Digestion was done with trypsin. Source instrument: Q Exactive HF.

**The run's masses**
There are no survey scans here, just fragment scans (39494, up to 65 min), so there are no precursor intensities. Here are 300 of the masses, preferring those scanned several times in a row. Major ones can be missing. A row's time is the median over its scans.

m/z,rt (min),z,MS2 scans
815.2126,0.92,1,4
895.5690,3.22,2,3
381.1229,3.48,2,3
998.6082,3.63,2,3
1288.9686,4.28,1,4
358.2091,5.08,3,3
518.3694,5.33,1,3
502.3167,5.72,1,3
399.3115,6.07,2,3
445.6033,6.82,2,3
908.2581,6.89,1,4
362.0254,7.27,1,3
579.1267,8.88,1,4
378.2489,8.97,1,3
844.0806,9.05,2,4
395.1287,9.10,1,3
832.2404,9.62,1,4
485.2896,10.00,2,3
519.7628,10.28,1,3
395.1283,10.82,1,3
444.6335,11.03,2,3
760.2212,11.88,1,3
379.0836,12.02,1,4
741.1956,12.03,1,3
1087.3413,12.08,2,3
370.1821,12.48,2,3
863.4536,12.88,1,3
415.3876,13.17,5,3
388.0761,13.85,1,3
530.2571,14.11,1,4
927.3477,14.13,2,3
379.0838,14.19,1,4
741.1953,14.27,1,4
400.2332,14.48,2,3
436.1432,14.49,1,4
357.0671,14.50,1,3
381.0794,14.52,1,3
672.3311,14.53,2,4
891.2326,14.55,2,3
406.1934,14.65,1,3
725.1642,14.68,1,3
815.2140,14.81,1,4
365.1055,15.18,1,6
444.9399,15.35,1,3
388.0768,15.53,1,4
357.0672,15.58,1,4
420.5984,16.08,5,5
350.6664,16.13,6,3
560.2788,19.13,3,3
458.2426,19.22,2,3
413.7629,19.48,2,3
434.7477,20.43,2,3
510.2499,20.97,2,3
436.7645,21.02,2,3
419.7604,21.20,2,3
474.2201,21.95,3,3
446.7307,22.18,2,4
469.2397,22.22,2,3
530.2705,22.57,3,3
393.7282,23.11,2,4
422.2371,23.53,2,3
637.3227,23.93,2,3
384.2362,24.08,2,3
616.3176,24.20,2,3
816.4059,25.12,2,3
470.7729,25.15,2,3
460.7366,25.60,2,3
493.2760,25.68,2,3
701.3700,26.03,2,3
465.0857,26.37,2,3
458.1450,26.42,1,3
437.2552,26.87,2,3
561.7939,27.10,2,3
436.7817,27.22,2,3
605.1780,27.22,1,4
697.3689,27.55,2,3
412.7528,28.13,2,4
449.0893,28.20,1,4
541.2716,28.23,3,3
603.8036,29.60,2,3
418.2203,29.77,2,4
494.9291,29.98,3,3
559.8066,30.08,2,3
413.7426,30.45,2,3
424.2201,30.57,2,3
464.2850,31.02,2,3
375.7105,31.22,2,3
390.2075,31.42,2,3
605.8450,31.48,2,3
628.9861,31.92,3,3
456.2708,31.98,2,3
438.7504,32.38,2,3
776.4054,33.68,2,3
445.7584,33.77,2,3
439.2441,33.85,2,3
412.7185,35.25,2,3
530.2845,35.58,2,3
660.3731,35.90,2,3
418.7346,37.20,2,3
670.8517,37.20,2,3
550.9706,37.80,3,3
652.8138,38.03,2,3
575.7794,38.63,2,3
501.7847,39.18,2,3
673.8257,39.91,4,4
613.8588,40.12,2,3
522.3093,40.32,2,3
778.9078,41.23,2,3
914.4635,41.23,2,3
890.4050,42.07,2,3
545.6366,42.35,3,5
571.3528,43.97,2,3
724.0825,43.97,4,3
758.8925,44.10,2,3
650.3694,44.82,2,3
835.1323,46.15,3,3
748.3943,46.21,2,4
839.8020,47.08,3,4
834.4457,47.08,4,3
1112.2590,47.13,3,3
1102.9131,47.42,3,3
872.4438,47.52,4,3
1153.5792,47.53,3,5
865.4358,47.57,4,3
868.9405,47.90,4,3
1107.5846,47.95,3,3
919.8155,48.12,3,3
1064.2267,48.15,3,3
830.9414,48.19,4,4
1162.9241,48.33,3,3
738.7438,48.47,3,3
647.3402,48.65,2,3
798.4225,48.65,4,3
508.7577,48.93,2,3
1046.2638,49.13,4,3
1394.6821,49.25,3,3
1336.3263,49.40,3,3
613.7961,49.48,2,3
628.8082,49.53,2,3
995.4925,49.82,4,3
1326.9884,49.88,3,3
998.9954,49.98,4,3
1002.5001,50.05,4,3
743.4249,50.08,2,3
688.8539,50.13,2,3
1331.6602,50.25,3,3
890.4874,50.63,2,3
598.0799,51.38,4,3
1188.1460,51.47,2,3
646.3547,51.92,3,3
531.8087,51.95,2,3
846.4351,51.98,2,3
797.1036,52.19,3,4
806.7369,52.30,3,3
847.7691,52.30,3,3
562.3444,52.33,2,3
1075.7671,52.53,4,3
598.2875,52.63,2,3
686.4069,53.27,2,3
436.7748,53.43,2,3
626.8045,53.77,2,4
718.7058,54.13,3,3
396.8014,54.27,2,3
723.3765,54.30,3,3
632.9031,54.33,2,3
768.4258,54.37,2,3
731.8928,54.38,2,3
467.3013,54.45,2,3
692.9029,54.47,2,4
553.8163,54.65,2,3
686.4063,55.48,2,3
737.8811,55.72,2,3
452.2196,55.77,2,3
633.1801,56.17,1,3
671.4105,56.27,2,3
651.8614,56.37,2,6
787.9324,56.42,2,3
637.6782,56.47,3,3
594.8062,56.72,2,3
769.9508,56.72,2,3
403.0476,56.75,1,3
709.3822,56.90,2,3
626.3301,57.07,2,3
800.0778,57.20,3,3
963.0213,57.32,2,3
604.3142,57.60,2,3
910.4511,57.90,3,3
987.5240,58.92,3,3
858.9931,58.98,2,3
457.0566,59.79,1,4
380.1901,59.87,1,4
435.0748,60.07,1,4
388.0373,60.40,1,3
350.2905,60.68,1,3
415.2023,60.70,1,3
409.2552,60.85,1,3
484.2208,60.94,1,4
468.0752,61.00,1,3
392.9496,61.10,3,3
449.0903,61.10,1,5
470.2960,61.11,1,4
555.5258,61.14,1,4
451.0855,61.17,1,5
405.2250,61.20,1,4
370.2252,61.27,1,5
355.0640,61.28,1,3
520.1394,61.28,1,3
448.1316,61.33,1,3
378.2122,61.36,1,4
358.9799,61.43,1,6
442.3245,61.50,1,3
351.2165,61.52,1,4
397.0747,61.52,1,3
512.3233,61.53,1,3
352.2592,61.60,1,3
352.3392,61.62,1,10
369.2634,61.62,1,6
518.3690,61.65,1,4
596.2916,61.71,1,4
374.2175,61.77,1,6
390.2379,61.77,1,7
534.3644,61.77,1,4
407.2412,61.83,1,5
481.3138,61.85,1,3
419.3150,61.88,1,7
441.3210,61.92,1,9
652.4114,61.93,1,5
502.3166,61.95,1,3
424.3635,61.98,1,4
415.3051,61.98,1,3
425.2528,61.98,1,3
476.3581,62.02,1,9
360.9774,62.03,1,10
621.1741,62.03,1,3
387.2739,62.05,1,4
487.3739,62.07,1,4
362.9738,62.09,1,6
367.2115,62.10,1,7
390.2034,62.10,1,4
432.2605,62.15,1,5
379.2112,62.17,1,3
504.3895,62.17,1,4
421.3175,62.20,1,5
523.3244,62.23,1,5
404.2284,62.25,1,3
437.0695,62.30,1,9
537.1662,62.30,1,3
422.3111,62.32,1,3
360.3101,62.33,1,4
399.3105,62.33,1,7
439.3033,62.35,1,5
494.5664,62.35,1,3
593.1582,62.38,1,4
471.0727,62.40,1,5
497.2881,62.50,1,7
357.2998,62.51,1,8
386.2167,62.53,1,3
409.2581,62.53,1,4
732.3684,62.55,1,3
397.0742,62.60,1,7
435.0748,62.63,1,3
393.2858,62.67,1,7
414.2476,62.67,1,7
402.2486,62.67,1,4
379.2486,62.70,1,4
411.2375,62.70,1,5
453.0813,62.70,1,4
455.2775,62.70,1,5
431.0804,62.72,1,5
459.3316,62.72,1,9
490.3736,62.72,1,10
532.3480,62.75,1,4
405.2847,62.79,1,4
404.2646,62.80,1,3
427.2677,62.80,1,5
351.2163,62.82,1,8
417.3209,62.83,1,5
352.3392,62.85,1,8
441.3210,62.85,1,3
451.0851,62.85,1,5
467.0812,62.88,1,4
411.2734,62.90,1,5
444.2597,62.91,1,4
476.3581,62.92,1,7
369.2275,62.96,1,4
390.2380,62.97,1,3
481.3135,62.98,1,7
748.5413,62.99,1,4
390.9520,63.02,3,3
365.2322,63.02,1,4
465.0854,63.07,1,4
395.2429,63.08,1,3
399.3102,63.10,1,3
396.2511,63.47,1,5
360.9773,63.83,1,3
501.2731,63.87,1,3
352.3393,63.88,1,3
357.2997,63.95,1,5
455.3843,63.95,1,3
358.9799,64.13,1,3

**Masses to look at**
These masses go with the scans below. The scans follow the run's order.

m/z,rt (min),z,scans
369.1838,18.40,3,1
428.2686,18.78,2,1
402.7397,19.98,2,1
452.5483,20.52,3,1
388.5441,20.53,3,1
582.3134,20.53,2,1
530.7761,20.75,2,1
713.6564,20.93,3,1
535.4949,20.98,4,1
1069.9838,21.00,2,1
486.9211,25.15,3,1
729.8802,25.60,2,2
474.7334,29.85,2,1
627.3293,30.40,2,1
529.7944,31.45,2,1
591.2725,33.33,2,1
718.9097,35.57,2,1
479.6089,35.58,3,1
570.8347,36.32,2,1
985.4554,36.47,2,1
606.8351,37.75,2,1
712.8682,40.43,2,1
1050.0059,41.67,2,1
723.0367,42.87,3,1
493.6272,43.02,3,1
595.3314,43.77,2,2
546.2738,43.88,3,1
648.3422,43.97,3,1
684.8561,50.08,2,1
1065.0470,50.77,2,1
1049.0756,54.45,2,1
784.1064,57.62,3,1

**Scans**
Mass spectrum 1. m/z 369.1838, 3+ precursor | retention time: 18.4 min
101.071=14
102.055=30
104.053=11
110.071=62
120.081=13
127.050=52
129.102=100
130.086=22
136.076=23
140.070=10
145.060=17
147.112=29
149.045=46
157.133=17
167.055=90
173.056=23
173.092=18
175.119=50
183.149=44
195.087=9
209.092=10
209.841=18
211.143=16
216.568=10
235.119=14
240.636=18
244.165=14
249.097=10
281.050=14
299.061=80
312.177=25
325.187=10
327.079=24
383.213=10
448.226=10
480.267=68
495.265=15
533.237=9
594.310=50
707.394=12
Call: GDEPINPAHR 99%
Peak annotations: y4 = 480.27; immonium H = 110.07; y1 = 175.12; y5 = 594.31; immonium E = 102.06; y2 = 312.18; b2 = 173.06; y4 2+ = 240.64; a2 = 145.06; y6 = 707.39; y3 = 383.21; int PIN = 325.19

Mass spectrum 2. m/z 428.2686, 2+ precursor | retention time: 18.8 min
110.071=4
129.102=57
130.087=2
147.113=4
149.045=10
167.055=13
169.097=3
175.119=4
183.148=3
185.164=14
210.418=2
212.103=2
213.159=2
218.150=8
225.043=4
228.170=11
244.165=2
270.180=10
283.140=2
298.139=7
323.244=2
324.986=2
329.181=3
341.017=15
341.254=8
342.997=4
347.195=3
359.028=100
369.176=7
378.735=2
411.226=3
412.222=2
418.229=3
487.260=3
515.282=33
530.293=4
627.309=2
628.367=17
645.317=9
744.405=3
Call: VKIPAEAK 99%
Peak annotations: y1-H2O = 129.10; y5 = 515.28; y6 = 628.37; b2 = 228.17; y2 = 218.15; b3 = 341.25; int PAEA = 369.18; int PAE = 298.14; y1 = 147.11; int IPAE = 411.23; y3-H2O = 329.18; y3 = 347.20; y4 = 418.23; y1-NH3 = 130.09; b3-H2O = 323.24; y7 2+ = 378.74

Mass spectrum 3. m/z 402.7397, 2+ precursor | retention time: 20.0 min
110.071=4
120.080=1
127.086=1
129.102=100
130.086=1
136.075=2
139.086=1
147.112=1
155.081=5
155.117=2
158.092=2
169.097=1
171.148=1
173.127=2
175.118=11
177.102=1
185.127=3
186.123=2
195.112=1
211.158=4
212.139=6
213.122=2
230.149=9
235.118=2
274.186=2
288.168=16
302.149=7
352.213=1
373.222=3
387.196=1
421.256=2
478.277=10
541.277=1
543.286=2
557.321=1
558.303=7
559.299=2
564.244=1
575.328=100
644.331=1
Call: none found

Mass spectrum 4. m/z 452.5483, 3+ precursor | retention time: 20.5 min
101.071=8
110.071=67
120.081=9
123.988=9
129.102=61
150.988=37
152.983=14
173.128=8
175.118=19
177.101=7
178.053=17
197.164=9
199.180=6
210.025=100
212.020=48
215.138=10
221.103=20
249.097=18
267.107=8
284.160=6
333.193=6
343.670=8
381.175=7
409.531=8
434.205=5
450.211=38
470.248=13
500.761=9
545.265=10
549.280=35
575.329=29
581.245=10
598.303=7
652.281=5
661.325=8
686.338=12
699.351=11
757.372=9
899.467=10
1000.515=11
Call: EHGFQAHVGSMR 99%
Peak annotations: immonium H = 110.07; y4 = 450.21; y5 = 549.28; y1 = 175.12; b2-H2O = 249.10; y6 = 686.34; y10 2+ = 545.27; b5-H2O = 581.25; y7 = 757.37; immonium F = 120.08; b2 = 267.11; y11 3+ = 409.53; immonium Q = 101.07; y6 2+ = 343.67; b6-H2O = 652.28
Another precursor seems to contribute: KIITSLTQHASR, 3+, precursor 452.26. Ions: y4 = 470.25; y5 = 598.30; y6 = 699.35; y8 = 899.47; y9 = 1000.52

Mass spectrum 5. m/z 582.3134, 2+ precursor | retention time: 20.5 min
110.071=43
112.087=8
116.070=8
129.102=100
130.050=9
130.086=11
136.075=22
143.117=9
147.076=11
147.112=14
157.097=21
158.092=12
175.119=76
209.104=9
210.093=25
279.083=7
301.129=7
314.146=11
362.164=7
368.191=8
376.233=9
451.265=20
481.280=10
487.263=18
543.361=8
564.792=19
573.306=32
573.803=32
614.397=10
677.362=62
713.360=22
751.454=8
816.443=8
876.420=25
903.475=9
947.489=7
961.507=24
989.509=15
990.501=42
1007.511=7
Call: GVSSRPEYIR 99%
Peak annotations: a2 = 129.10; y1 = 175.12; y5 = 677.36; y8-NH3 = 990.50; precursor-NH3 2+ = 573.80; precursor-H2O 2+ = 573.31; b8 = 876.42; a9 = 961.51; immonium Y = 136.08; b7 = 713.36; b2 = 157.10; y3 = 451.27; b5 = 487.26; b9 = 989.51; y1-NH3 = 158.09; y7-NH3 = 903.48; immonium R-NH3 = 112.09; y6-NH3 = 816.44

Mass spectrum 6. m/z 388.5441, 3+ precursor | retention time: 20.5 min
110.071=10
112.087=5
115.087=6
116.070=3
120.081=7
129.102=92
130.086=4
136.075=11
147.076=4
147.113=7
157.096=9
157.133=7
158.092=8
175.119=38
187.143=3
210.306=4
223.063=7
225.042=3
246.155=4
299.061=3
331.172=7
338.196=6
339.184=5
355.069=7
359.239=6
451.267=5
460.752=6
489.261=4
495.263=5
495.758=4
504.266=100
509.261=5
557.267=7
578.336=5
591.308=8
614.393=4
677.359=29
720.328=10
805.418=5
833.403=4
Same neutral mass as scan 5, at another charge and at about the same time. Recurring here: that scan's b2, y1, y3 and y5.
Call: GVSSRPEYIR 98%
Peak annotations: y8 2+ = 504.27; a2 = 129.10; y1 = 175.12; y5 = 677.36; immonium Y = 136.08; b2 = 157.10; y1-NH3 = 158.09; int SSR = 331.17; y7 2+ = 460.75; immonium R-NH3 = 112.09; y3 = 451.27; b9 2+ = 495.26; y5 2+ = 339.18; y8-NH3 2+ = 495.76

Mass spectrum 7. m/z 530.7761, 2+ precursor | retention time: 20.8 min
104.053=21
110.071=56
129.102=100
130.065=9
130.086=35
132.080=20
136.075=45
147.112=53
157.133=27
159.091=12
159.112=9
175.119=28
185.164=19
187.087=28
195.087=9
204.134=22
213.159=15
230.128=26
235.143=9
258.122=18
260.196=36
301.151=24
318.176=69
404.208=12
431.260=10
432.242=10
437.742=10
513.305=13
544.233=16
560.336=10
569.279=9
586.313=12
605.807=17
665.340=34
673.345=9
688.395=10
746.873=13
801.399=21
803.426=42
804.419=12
Call: AWDQKGDLK 95%
Peak annotations: y1-H2O = 129.10; y1 = 147.11; y7 = 803.43; y2 = 260.20; y1-NH3 = 130.09; a2 = 230.13; int KGD = 301.15; b2 = 258.12; immonium W = 159.09; y5 = 560.34; y6 = 688.40; y4 = 432.24

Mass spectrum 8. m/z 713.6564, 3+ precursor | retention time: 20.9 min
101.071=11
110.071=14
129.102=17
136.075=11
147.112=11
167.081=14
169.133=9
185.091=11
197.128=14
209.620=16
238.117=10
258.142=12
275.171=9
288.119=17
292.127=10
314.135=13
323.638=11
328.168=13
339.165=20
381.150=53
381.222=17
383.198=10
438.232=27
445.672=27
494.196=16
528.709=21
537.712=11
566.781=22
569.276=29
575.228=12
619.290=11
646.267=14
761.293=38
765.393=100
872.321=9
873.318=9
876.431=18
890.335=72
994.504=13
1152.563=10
Call: HGHNEADEPSATQPVMYQK 99%
Peak annotations: y6 = 765.39; b8 = 890.34; b7 2+ = 381.15; b7 = 761.29; y4 = 569.28; y3 = 438.23; b8 2+ = 445.67; b10-H2O 2+ = 528.71; y7-NH3 = 876.43; b5 2+ = 288.12; y1-H2O = 129.10; b9 2+ = 494.20; b6 = 646.27; immonium H = 110.07; int PS-H2O = 167.08; int PV = 197.13; y8 = 994.50; b3-H2O = 314.14; int PVM = 328.17; y2-NH3 = 258.14; b5 = 575.23; immonium Q = 101.07; y1 = 147.11; int PS = 185.09; b10 2+ = 537.71; b6 2+ = 323.64; int PVMYQ = 619.29; immonium Y = 136.08; y10 = 1152.56; y6 2+ = 383.20; int YQ = 292.13; b8-H2O isotope = 873.32; b8-H2O = 872.32; y2 = 275.17; int PV-CO = 169.13

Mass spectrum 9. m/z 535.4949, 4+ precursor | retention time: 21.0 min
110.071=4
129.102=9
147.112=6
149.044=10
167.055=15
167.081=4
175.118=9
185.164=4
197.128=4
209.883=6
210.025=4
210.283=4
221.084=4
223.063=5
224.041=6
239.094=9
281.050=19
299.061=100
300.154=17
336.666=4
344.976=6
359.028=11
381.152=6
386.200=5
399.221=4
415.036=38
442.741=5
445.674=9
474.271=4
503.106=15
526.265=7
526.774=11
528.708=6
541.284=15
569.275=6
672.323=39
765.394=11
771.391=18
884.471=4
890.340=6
Same neutral mass as scan 8, at another charge and at about the same time. The peaks in common include that scan's b7 2+, b8, b8 2+, y1, y4 and y6.
Call: HGHNEADEPSATQPVMYQK 90%
Peak annotations: y6 = 765.39; y1-H2O = 129.10; b8 2+ = 445.67; b8 = 890.34; y1 = 147.11; b7 2+ = 381.15; y4 = 569.28; b10-H2O 2+ = 528.71; immonium H = 110.07

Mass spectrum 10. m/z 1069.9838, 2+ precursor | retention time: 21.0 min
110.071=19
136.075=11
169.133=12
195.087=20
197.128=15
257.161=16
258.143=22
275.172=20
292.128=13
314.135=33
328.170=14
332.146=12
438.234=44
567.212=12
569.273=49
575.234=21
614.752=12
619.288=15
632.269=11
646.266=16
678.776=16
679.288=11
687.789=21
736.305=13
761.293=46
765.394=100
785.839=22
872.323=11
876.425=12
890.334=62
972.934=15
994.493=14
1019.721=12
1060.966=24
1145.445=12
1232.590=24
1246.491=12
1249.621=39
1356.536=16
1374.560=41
The same neutral mass as scan 9, in a different charge state and at about the same time. The peaks in common include scan 9's b8, y4 and y6.
Call: HGHNEADEPSATQPVMYQK 99%
Peak annotations: y6 = 765.39; b8 = 890.33; y4 = 569.27; b7 = 761.29; y3 = 438.23; b13 = 1374.56; y11 = 1249.62; b3-H2O = 314.14; precursor-H2O 2+ = 1060.97; y11-NH3 = 1232.59; b15 2+ = 785.84; y2-NH3 = 258.14; b5 = 575.23; b13 2+ = 687.79; y2 = 275.17; b2 = 195.09; immonium H = 110.07; b6 = 646.27; b13-H2O = 1356.54; y2-H2O = 257.16; b13-H2O 2+ = 678.78; int PV = 197.13; int PVMYQ = 619.29; y17 2+ = 972.93; int PVM = 328.17; y8 = 994.49; b14 2+ = 736.31; int YQ = 292.13; int PV-CO = 169.13; b12-H2O 2+ = 614.75; b12 = 1246.49; y7-NH3 = 876.43; b11 = 1145.45; b3 = 332.15; b8-H2O = 872.32; immonium Y = 136.08

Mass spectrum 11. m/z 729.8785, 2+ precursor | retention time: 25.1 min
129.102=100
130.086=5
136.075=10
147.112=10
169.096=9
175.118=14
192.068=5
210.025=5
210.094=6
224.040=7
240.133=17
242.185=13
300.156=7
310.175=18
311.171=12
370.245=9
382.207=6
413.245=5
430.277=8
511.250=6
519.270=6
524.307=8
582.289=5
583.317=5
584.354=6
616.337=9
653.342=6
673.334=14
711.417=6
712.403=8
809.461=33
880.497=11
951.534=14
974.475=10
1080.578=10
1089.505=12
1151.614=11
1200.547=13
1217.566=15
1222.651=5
Call: IKQDGTYETIYK 99%
Peak annotations: y1-H2O = 129.10; y2 = 310.18; y10 = 1217.57; y11 2+ = 673.33; b2 = 242.19; y10-NH3 = 1200.55; y9 = 1089.51; immonium Y = 136.08; y1 = 147.11; y8 = 974.48; b3 = 370.25; y4 = 524.31; y5 = 653.34; y1-NH3 = 130.09

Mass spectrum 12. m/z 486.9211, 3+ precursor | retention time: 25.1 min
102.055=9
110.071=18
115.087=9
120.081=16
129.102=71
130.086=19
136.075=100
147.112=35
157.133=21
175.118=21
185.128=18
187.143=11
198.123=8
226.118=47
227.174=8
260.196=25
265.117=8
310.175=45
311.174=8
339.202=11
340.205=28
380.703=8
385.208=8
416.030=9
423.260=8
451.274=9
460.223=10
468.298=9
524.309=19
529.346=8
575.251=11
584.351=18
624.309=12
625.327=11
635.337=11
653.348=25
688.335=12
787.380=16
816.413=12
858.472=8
The same neutral mass as scan 11, in a different charge state and at about the same time. Shared peaks include scan 11's y1, y2, y4 and y5.
Call: IKQDGTYETIYK 99%
Peak annotations: immonium Y = 136.08; y1-H2O = 129.10; y2 = 310.18; y1 = 147.11; y5 = 653.35; y1-NH3 = 130.09; y4 = 524.31; y6 = 816.41; y5-H2O = 635.34; b6-H2O = 625.33; immonium E = 102.06; y3 = 423.26

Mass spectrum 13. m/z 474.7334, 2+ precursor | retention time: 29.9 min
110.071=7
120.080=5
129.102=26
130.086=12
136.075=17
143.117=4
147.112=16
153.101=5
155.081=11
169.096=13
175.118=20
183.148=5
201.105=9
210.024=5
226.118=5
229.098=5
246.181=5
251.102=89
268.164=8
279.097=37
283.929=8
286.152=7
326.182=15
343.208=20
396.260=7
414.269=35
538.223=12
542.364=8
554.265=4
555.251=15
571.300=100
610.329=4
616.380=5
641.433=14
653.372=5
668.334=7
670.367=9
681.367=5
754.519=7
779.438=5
Call: DYVPMPAR 95%
Peak annotations: y5 = 571.30; a2 = 251.10; b2 = 279.10; y1 = 175.12; y3 = 343.21; immonium Y = 136.08; y3-NH3 = 326.18; int PA = 169.10; int PM-CO = 201.11; y6 = 670.37; y5 2+ = 286.15; int PM = 229.10

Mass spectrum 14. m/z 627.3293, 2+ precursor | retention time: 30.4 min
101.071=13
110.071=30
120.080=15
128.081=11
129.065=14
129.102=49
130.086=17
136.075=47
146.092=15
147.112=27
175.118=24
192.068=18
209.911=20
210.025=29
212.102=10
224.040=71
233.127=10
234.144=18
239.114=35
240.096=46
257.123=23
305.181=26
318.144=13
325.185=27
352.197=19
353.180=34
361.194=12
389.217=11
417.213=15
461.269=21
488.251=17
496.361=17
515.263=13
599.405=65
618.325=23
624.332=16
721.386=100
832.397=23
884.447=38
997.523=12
Call: QQIYPYGVASK 99%
Peak annotations: y7 = 721.39; y1-H2O = 129.10; immonium Y = 136.08; b2-NH3 = 240.10; y8 = 884.45; b2-H2O = 239.11; b3-NH3 = 353.18; y1 = 147.11; y3 = 305.18; b7-H2O = 832.40; precursor-H2O 2+ = 618.33; b2 = 257.12; y5 = 461.27; b3-H2O = 352.20; y2 = 234.14; y1-NH3 = 130.09; int PYGVA = 488.25; y6 = 624.33; int PYGV = 417.21; a1 = 101.07; b4-H2O = 515.26; int PYG = 318.14; y7 2+ = 361.19; y9 = 997.52

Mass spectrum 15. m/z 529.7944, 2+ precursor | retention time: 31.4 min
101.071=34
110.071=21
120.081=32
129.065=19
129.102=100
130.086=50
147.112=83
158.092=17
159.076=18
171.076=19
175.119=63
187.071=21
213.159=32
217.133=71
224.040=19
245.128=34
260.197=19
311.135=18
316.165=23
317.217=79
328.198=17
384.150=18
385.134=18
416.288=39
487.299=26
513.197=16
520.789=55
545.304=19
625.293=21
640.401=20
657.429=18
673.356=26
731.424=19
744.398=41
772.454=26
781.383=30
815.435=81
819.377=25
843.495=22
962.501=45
Call: QSADQLVGLK 99%
Peak annotations: y1-H2O = 129.10; y1 = 147.11; y3 = 317.22; precursor-H2O 2+ = 520.79; y1-NH3 = 130.09; y4 = 416.29; a1 = 101.07; int LV = 213.16; b8-H2O = 781.38; y7 = 772.45; y8 = 843.50; b6-H2O = 625.29; int AD = 187.07; y6-NH3 = 640.40; y2 = 260.20; int SA = 159.08; b4-NH3 = 385.13; b4-H2O = 384.15; y6 = 657.43; b5-NH3 = 513.20

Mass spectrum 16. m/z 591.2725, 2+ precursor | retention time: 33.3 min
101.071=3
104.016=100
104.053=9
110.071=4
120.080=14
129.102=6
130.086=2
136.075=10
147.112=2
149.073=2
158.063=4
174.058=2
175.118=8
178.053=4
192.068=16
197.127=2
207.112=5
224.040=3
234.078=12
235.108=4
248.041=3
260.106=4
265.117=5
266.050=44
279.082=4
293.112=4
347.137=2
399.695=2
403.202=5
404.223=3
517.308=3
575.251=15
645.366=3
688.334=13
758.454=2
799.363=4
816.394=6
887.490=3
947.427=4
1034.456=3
Call: FSMQLGDNNR 99%
Peak annotations: y5 = 575.25; immonium F = 120.08; y6 = 688.33; immonium M = 104.05; y1 = 175.12; y7 = 816.39; y3 = 403.20; a2 = 207.11; y7-NH3 = 799.36; b2 = 235.11; y8 = 947.43; immonium Q = 101.07; y9 = 1034.46; int SMQ = 347.14; y7-H2O 2+ = 399.70

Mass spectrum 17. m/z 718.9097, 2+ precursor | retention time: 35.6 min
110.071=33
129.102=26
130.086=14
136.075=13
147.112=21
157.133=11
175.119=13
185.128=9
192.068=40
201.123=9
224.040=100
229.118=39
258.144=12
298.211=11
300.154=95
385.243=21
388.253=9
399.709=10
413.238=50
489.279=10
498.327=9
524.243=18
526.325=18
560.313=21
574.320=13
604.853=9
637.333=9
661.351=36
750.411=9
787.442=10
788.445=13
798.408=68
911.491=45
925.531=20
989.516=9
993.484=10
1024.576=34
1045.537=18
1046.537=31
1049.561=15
Call: LDALLIHSGELQK 99%
Peak annotations: b3 = 300.15; y7 = 798.41; b4 = 413.24; y8 = 911.49; b2 = 229.12; y6 = 661.35; y9 = 1024.58; immonium H = 110.07; y1-H2O = 129.10; y1 = 147.11; a4 = 385.24; b5 = 526.33; b10 = 1049.56; y1-NH3 = 130.09; y5 = 574.32; y2-NH3 = 258.14; int AL-CO = 157.13; int ALL = 298.21; y7 2+ = 399.71; y11 2+ = 604.85; a2 = 201.12; int AL = 185.13; y3 = 388.25; a5 = 498.33
Another precursor seems to contribute: TKHYDYLAIGGGSGGIASINR, 3+, precursor 717.37. Ions: y1 = 175.12; y4 = 489.28; y5 = 560.31; y8 = 787.44; y12 = 1045.54

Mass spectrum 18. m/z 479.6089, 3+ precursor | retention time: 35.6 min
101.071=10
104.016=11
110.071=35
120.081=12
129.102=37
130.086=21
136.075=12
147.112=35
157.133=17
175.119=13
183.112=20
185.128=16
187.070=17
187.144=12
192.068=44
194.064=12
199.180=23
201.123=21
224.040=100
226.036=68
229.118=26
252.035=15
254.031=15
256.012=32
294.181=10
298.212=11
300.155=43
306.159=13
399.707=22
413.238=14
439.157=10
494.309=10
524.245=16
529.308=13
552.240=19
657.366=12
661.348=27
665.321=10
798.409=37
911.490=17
The same neutral mass as scan 17, at another charge and at about the same time. Shared peaks include that scan's b2, b3, b4, y1, y6, y7, y7 2+ and y8.
Call: LDALLIHSGELQK 99%
Peak annotations: b3 = 300.16; y1-H2O = 129.10; y7 = 798.41; y1 = 147.11; immonium H = 110.07; y6 = 661.35; b2 = 229.12; y7 2+ = 399.71; y1-NH3 = 130.09; a2 = 201.12; y8 = 911.49; b4 = 413.24; int ALL = 298.21; immonium Q = 101.07

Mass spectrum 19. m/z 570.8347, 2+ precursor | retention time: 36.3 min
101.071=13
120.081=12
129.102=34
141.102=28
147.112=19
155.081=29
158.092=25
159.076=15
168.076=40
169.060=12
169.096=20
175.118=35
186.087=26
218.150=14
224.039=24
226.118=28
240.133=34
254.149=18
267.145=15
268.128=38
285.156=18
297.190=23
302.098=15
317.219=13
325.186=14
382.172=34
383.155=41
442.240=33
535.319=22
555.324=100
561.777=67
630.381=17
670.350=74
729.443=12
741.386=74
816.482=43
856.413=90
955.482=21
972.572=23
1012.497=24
Call: APGVSVAEIVAK 99%
Peak annotations: y8 = 816.48; y1-H2O = 129.10; a2 = 141.10; b3 = 226.12; a4 = 297.19; y10 = 972.57; y11 2+ = 535.32; b2 = 169.10; y1 = 147.11; int PGV = 254.15; y6 = 630.38; y2 = 218.15; b4 = 325.19; y3 = 317.22; y7 = 729.44

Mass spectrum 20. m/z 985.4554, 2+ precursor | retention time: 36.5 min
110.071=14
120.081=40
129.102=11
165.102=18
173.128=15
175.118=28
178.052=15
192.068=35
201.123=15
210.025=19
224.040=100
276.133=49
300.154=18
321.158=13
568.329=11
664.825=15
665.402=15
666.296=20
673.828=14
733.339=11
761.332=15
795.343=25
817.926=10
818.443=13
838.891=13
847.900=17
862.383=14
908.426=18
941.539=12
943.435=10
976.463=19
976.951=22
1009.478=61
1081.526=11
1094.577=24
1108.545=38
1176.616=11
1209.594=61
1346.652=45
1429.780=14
Call: FQYGQHTVTIETGMMAR 90%
Peak annotations: y9 = 1009.48; y11 = 1209.59; b2 = 276.13; y12 = 1346.65; immonium F = 120.08; y10 = 1108.55; y1 = 175.12; y7 = 795.34; precursor-NH3 2+ = 976.95; y6 = 666.30; precursor-H2O 2+ = 976.46; y8 = 908.43; y15 2+ = 847.90; int TV-CO = 173.13; y12-H2O 2+ = 664.83; int TV = 201.12; b6 = 761.33; immonium H = 110.07; b7 = 862.38; y12 2+ = 673.83; y15-H2O 2+ = 838.89; a6 = 733.34; b8-H2O = 943.44

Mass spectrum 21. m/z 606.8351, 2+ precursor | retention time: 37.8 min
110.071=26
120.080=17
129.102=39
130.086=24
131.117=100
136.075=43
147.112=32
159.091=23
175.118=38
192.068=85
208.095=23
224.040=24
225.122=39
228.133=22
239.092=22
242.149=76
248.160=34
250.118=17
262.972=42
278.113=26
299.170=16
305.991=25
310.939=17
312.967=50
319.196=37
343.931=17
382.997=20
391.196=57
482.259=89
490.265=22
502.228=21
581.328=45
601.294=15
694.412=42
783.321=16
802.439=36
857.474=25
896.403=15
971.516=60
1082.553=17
Call: LQNYLVYATK 99%
Peak annotations: y4 = 482.26; b2 = 242.15; y8 = 971.52; int NYL = 391.20; y5 = 581.33; immonium Y = 136.08; y6 = 694.41; b2-NH3 = 225.12; y1-H2O = 129.10; y3 = 319.20; y2 = 248.16; y1 = 147.11; int NY = 278.11; y7 = 857.47; y1-NH3 = 130.09; int NYLV = 490.27; b4-NH3 = 502.23; int NY-CO = 250.12; y9-NH3 = 1082.55

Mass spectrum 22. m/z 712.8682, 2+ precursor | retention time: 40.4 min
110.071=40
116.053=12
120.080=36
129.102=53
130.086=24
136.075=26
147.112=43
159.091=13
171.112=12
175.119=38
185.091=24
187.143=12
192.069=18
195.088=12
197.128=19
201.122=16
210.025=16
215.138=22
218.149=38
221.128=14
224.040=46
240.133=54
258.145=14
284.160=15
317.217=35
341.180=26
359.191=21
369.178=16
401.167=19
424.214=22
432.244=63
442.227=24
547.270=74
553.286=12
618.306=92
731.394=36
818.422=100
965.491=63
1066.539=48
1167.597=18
Call: GSLTTFSIAN[Deamidated]DVAK 99%
Peak annotations: y8 = 818.42; y6 = 618.31; y5 = 547.27; y4 = 432.24; y9 = 965.49; b3-H2O = 240.13; y1-H2O = 129.10; y10 = 1066.54; y1 = 147.11; y2 = 218.15; y7 = 731.39; immonium F = 120.08; y3 = 317.22; b4-H2O = 341.18; y1-NH3 = 130.09; b5-H2O = 442.23; int LT = 215.14; b4 = 359.19; int LT-H2O = 197.13; int AN[Deamidated]DV = 401.17; y2-NH3 = 201.12; b3 = 258.15; int LT-CO = 187.14; int VA = 171.11

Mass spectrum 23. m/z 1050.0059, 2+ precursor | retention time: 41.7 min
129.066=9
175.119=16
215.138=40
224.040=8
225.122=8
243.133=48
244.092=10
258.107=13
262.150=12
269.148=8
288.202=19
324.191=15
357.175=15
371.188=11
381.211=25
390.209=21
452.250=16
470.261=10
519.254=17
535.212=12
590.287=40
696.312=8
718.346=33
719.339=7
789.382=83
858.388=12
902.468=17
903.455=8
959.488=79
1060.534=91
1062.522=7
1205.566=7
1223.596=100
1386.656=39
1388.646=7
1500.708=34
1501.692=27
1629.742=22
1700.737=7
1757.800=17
Call: ELVGAENYYTGIAQAEQSR 99%
Peak annotations: y11 = 1223.60; y10 = 1060.53; y7 = 789.38; y9 = 959.49; b2 = 243.13; a2 = 215.14; y5 = 590.29; y12 = 1386.66; y13 = 1500.71; y6 = 718.35; b4-H2O = 381.21; y14 = 1629.74; y3 = 390.21; y16 = 1757.80; y4 = 519.25; y8 = 902.47; b5-H2O = 452.25; y1 = 175.12; int VGAE = 357.18; b3-H2O = 324.19; int EQ = 258.11; y2 = 262.15; b8-H2O = 858.39; b5 = 470.26; int EN = 244.09; int GA = 129.07; b2-H2O = 225.12; b7-NH3 = 696.31

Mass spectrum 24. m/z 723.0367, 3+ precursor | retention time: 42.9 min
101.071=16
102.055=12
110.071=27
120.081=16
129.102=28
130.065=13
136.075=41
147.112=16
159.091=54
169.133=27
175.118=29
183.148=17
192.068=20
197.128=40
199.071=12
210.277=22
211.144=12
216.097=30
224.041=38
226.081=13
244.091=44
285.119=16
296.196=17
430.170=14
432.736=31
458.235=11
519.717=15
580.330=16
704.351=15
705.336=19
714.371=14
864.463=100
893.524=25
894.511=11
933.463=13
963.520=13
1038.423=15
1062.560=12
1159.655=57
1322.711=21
Call: NEWSNTIYPVVPGHEIVGR 90%
Peak annotations: y8 = 864.46; y11 = 1159.66; immonium W = 159.09; b2 = 244.09; immonium Y = 136.08; int PV = 197.13; y8 2+ = 432.74; a2 = 216.10; y1 = 175.12; int PV-CO = 169.13; immonium H = 110.07; y12 = 1322.71; int PVV = 296.20; y11 2+ = 580.33; b3 = 430.17; b2-H2O = 226.08; immonium E = 102.06

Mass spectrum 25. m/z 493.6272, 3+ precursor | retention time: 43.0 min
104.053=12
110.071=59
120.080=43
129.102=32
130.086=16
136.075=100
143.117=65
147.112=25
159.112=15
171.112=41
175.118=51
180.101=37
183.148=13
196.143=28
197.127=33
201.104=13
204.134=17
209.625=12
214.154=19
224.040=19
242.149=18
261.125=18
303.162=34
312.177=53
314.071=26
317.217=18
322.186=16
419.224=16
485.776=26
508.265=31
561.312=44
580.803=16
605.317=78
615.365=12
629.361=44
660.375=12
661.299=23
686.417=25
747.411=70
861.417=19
Call: AVAAVNGPIAQAVLGK 45% / AVAAVNGPIAQAVIGK 45%
I/L variants: identical fragment masses.
Peak annotations (best match): a2 = 143.12; b2 = 171.11; y1-H2O = 129.10; y7 = 686.42; y1 = 147.11; a3 = 214.15; y3 = 317.22; b3 = 242.15; y2 = 204.13; y1-NH3 = 130.09; y3 2+ = 159.11

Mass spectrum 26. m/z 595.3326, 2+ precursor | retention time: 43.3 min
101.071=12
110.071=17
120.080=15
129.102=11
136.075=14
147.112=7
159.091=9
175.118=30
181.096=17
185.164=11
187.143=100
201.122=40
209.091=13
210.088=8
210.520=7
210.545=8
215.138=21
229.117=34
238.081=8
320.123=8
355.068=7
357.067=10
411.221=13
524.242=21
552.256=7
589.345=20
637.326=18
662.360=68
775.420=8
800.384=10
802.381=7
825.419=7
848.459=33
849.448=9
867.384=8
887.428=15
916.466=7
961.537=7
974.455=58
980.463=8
Call: DLISVPAGVYR 90%
Peak annotations: y6 = 662.36; a2 = 201.12; b2 = 229.12; y8 = 848.46; y1 = 175.12; immonium Y = 136.08; b4-H2O = 411.22; y9 = 961.54

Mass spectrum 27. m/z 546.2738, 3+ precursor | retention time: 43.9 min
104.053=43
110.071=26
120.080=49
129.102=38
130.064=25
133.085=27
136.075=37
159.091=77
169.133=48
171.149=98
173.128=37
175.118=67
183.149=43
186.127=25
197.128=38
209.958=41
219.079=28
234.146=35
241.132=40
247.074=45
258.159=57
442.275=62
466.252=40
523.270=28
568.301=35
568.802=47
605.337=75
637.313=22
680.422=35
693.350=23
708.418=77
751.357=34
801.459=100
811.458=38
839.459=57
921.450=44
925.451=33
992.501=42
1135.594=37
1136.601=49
Call: WVDMLAGLNNGPGHR 99%
Peak annotations: immonium W = 159.09; y1 = 175.12; a2 = 258.16; y9 = 921.45; immonium M = 104.05; y10 = 992.50; y4 = 466.25; y7 = 751.36; y5 = 523.27; immonium H = 110.07; y6 = 637.31

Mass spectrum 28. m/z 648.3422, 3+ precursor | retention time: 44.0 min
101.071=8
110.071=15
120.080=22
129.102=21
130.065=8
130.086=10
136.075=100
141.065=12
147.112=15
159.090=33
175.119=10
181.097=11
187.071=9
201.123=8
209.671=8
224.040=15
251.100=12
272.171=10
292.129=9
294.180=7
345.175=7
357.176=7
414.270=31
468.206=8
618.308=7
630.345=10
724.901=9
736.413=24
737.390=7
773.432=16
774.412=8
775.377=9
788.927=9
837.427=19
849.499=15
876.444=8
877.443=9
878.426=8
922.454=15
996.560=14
Call: ADYQQDLLFIGHQPGIK 90%
Peak annotations: immonium Y = 136.08; y4 = 414.27; y7 = 736.41; immonium F = 120.08; y1-H2O = 129.10; y8 = 849.50; immonium H = 110.07; y1 = 147.11; y9 = 996.56; y1-NH3 = 130.09; int YQ = 292.13; b2 = 187.07; y13-NH3 2+ = 724.90; y14-NH3 2+ = 788.93; immonium Q = 101.07; int QDL = 357.18

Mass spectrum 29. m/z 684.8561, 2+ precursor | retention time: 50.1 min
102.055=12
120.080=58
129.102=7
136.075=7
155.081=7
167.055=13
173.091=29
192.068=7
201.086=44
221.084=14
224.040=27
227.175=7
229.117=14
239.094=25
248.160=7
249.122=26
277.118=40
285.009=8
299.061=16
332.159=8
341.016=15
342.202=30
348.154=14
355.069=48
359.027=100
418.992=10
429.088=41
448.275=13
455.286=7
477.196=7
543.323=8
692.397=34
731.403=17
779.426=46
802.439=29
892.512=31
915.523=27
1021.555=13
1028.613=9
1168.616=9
Call: AEFEISPFSLTK 99%
Peak annotations: immonium F = 120.08; y7 = 779.43; b2 = 201.09; y6 = 692.40; y8 = 892.51; a2 = 173.09; b3 = 348.15; y9 = 1021.56; y4 = 448.28; immonium E = 102.06; y10 = 1168.62; int SPF = 332.16; y2 = 248.16; y1-H2O = 129.10; b4 = 477.20
Another precursor seems to contribute: IDLLLASTPLASR, 2+, precursor 685.41. Ions: b2 = 229.12; b3 = 342.20; b4 = 455.29; y5 = 543.32; y7 = 731.40; y8 = 802.44; y9 = 915.52

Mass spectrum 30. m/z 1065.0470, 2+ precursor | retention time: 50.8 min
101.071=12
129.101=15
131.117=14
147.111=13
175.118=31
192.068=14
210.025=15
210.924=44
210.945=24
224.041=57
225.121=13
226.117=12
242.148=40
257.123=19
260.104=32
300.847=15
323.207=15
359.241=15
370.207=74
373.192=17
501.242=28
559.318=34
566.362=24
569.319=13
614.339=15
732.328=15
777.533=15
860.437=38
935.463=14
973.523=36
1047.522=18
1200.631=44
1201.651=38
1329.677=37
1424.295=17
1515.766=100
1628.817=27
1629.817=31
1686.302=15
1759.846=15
Call: LQQMIGEEGGLLSVDEAIAR 99%
Peak annotations: y15 = 1515.77; b3 = 370.21; y12 = 1200.63; b2 = 242.15; y8 = 860.44; y13 = 1329.68; y9 = 973.52; y5 = 559.32; int QM = 260.10; y16 isotope = 1629.82; y1 = 175.12; b4 = 501.24; y16 = 1628.82; int QQ = 257.12; b5 = 614.34; y17 = 1759.85; y3 = 359.24; y18-H2O 2+ = 935.46; b2-NH3 = 225.12; immonium Q = 101.07

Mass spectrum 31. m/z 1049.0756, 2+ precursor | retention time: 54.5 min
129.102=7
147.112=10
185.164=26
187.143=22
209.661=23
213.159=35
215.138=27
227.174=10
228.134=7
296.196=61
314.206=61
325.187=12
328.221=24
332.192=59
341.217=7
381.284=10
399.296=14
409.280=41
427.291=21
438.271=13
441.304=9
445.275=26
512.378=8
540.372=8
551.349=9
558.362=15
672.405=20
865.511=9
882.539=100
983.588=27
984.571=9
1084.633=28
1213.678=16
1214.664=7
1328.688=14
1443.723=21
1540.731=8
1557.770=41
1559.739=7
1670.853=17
Call: LVTLLNDDETTPLNLIGQK 99%
Peak annotations: y8 = 882.54; b3-H2O = 296.20; b3 = 314.21; y3 = 332.19; y14 = 1557.77; b4-H2O = 409.28; b2 = 213.16; y10 = 1084.63; int TL = 215.14; y9 = 983.59; a2 = 185.16; y4 = 445.28; int TLL = 328.22; int TL-CO = 187.14; b4 = 427.29; y13 = 1443.72; y6 = 672.41; y15 = 1670.85; y11 = 1213.68; y5 = 558.36; y12 = 1328.69; a4 = 399.30; int PLNL = 438.27; int PLN = 325.19; y1 = 147.11; int LL = 227.17; int PLNLI = 551.35; y8-NH3 = 865.51; y14-NH3 = 1540.73; b5 = 540.37; a5 = 512.38; y1-H2O = 129.10; int LN = 228.13; int LLN = 341.22

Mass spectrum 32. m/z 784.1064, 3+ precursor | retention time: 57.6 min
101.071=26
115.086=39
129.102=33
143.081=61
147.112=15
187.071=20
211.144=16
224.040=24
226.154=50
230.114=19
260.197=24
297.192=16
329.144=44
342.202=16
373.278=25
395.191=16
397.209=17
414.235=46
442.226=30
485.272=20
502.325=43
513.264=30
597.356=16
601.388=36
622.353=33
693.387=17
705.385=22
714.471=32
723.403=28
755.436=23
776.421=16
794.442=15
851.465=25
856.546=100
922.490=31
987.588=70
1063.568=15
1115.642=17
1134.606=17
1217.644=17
Call: AAEGIAPKPLDATQMAALVELLK 99%
Peak annotations: y8 = 856.55; y9 = 987.59; b2 = 143.08; int PK = 226.15; a5 = 414.24; b4 = 329.14; y4 = 502.33; a2 = 115.09; y5 = 601.39; y1-H2O = 129.10; int PKPLDA = 622.35; y6 = 714.47; b5 = 442.23; b6 = 513.26; immonium Q = 101.07; y3 = 373.28; y2 = 260.20; a6 = 485.27; int EG = 187.07; int TQ = 230.11; b13-H2O = 1217.64; b12 = 1134.61; int PLDA = 397.21; y10 = 1115.64; int APK = 297.19; int LVE = 342.20; int PL = 211.14; b11 = 1063.57; y1 = 147.11

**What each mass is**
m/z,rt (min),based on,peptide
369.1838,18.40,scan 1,GDEPINPAHR
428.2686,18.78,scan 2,VKIPAEAK
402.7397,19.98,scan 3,unlabelled
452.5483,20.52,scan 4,EHGFQAHVGSMR
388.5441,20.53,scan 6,GVSSRPEYIR
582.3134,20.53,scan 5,GVSSRPEYIR
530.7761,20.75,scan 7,AWDQKGDLK
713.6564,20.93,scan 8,HGHNEADEPSATQPVMYQK
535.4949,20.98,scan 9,HGHNEADEPSATQPVMYQK
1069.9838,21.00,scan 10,HGHNEADEPSATQPVMYQK
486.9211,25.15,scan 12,IKQDGTYETIYK
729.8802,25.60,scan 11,IKQDGTYETIYK
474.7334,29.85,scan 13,DYVPMPAR
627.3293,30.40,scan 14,QQIYPYGVASK
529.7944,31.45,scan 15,QSADQLVGLK
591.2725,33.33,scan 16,FSMQLGDNNR
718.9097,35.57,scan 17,LDALLIHSGELQK
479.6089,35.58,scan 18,LDALLIHSGELQK
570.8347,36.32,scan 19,APGVSVAEIVAK
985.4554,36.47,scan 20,FQYGQHTVTIETGMMAR
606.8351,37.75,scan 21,LQNYLVYATK
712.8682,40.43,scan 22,GSLTTFSIAN[Deamidated]DVAK
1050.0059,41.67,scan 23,ELVGAENYYTGIAQAEQSR
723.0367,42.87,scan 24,NEWSNTIYPVVPGHEIVGR
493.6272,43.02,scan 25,AVAAVNGPIAQAVLGK (I or L uncertain)
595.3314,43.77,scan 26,DLISVPAGVYR
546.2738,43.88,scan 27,WVDMLAGLNNGPGHR
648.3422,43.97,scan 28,ADYQQDLLFIGHQPGIK
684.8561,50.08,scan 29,AEFEISPFSLTK
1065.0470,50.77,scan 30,LQQMIGEEGGLLSVDEAIAR
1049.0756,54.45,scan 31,LVTLLNDDETTPLNLIGQK
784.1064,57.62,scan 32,AAEGIAPKPLDATQMAALVELLK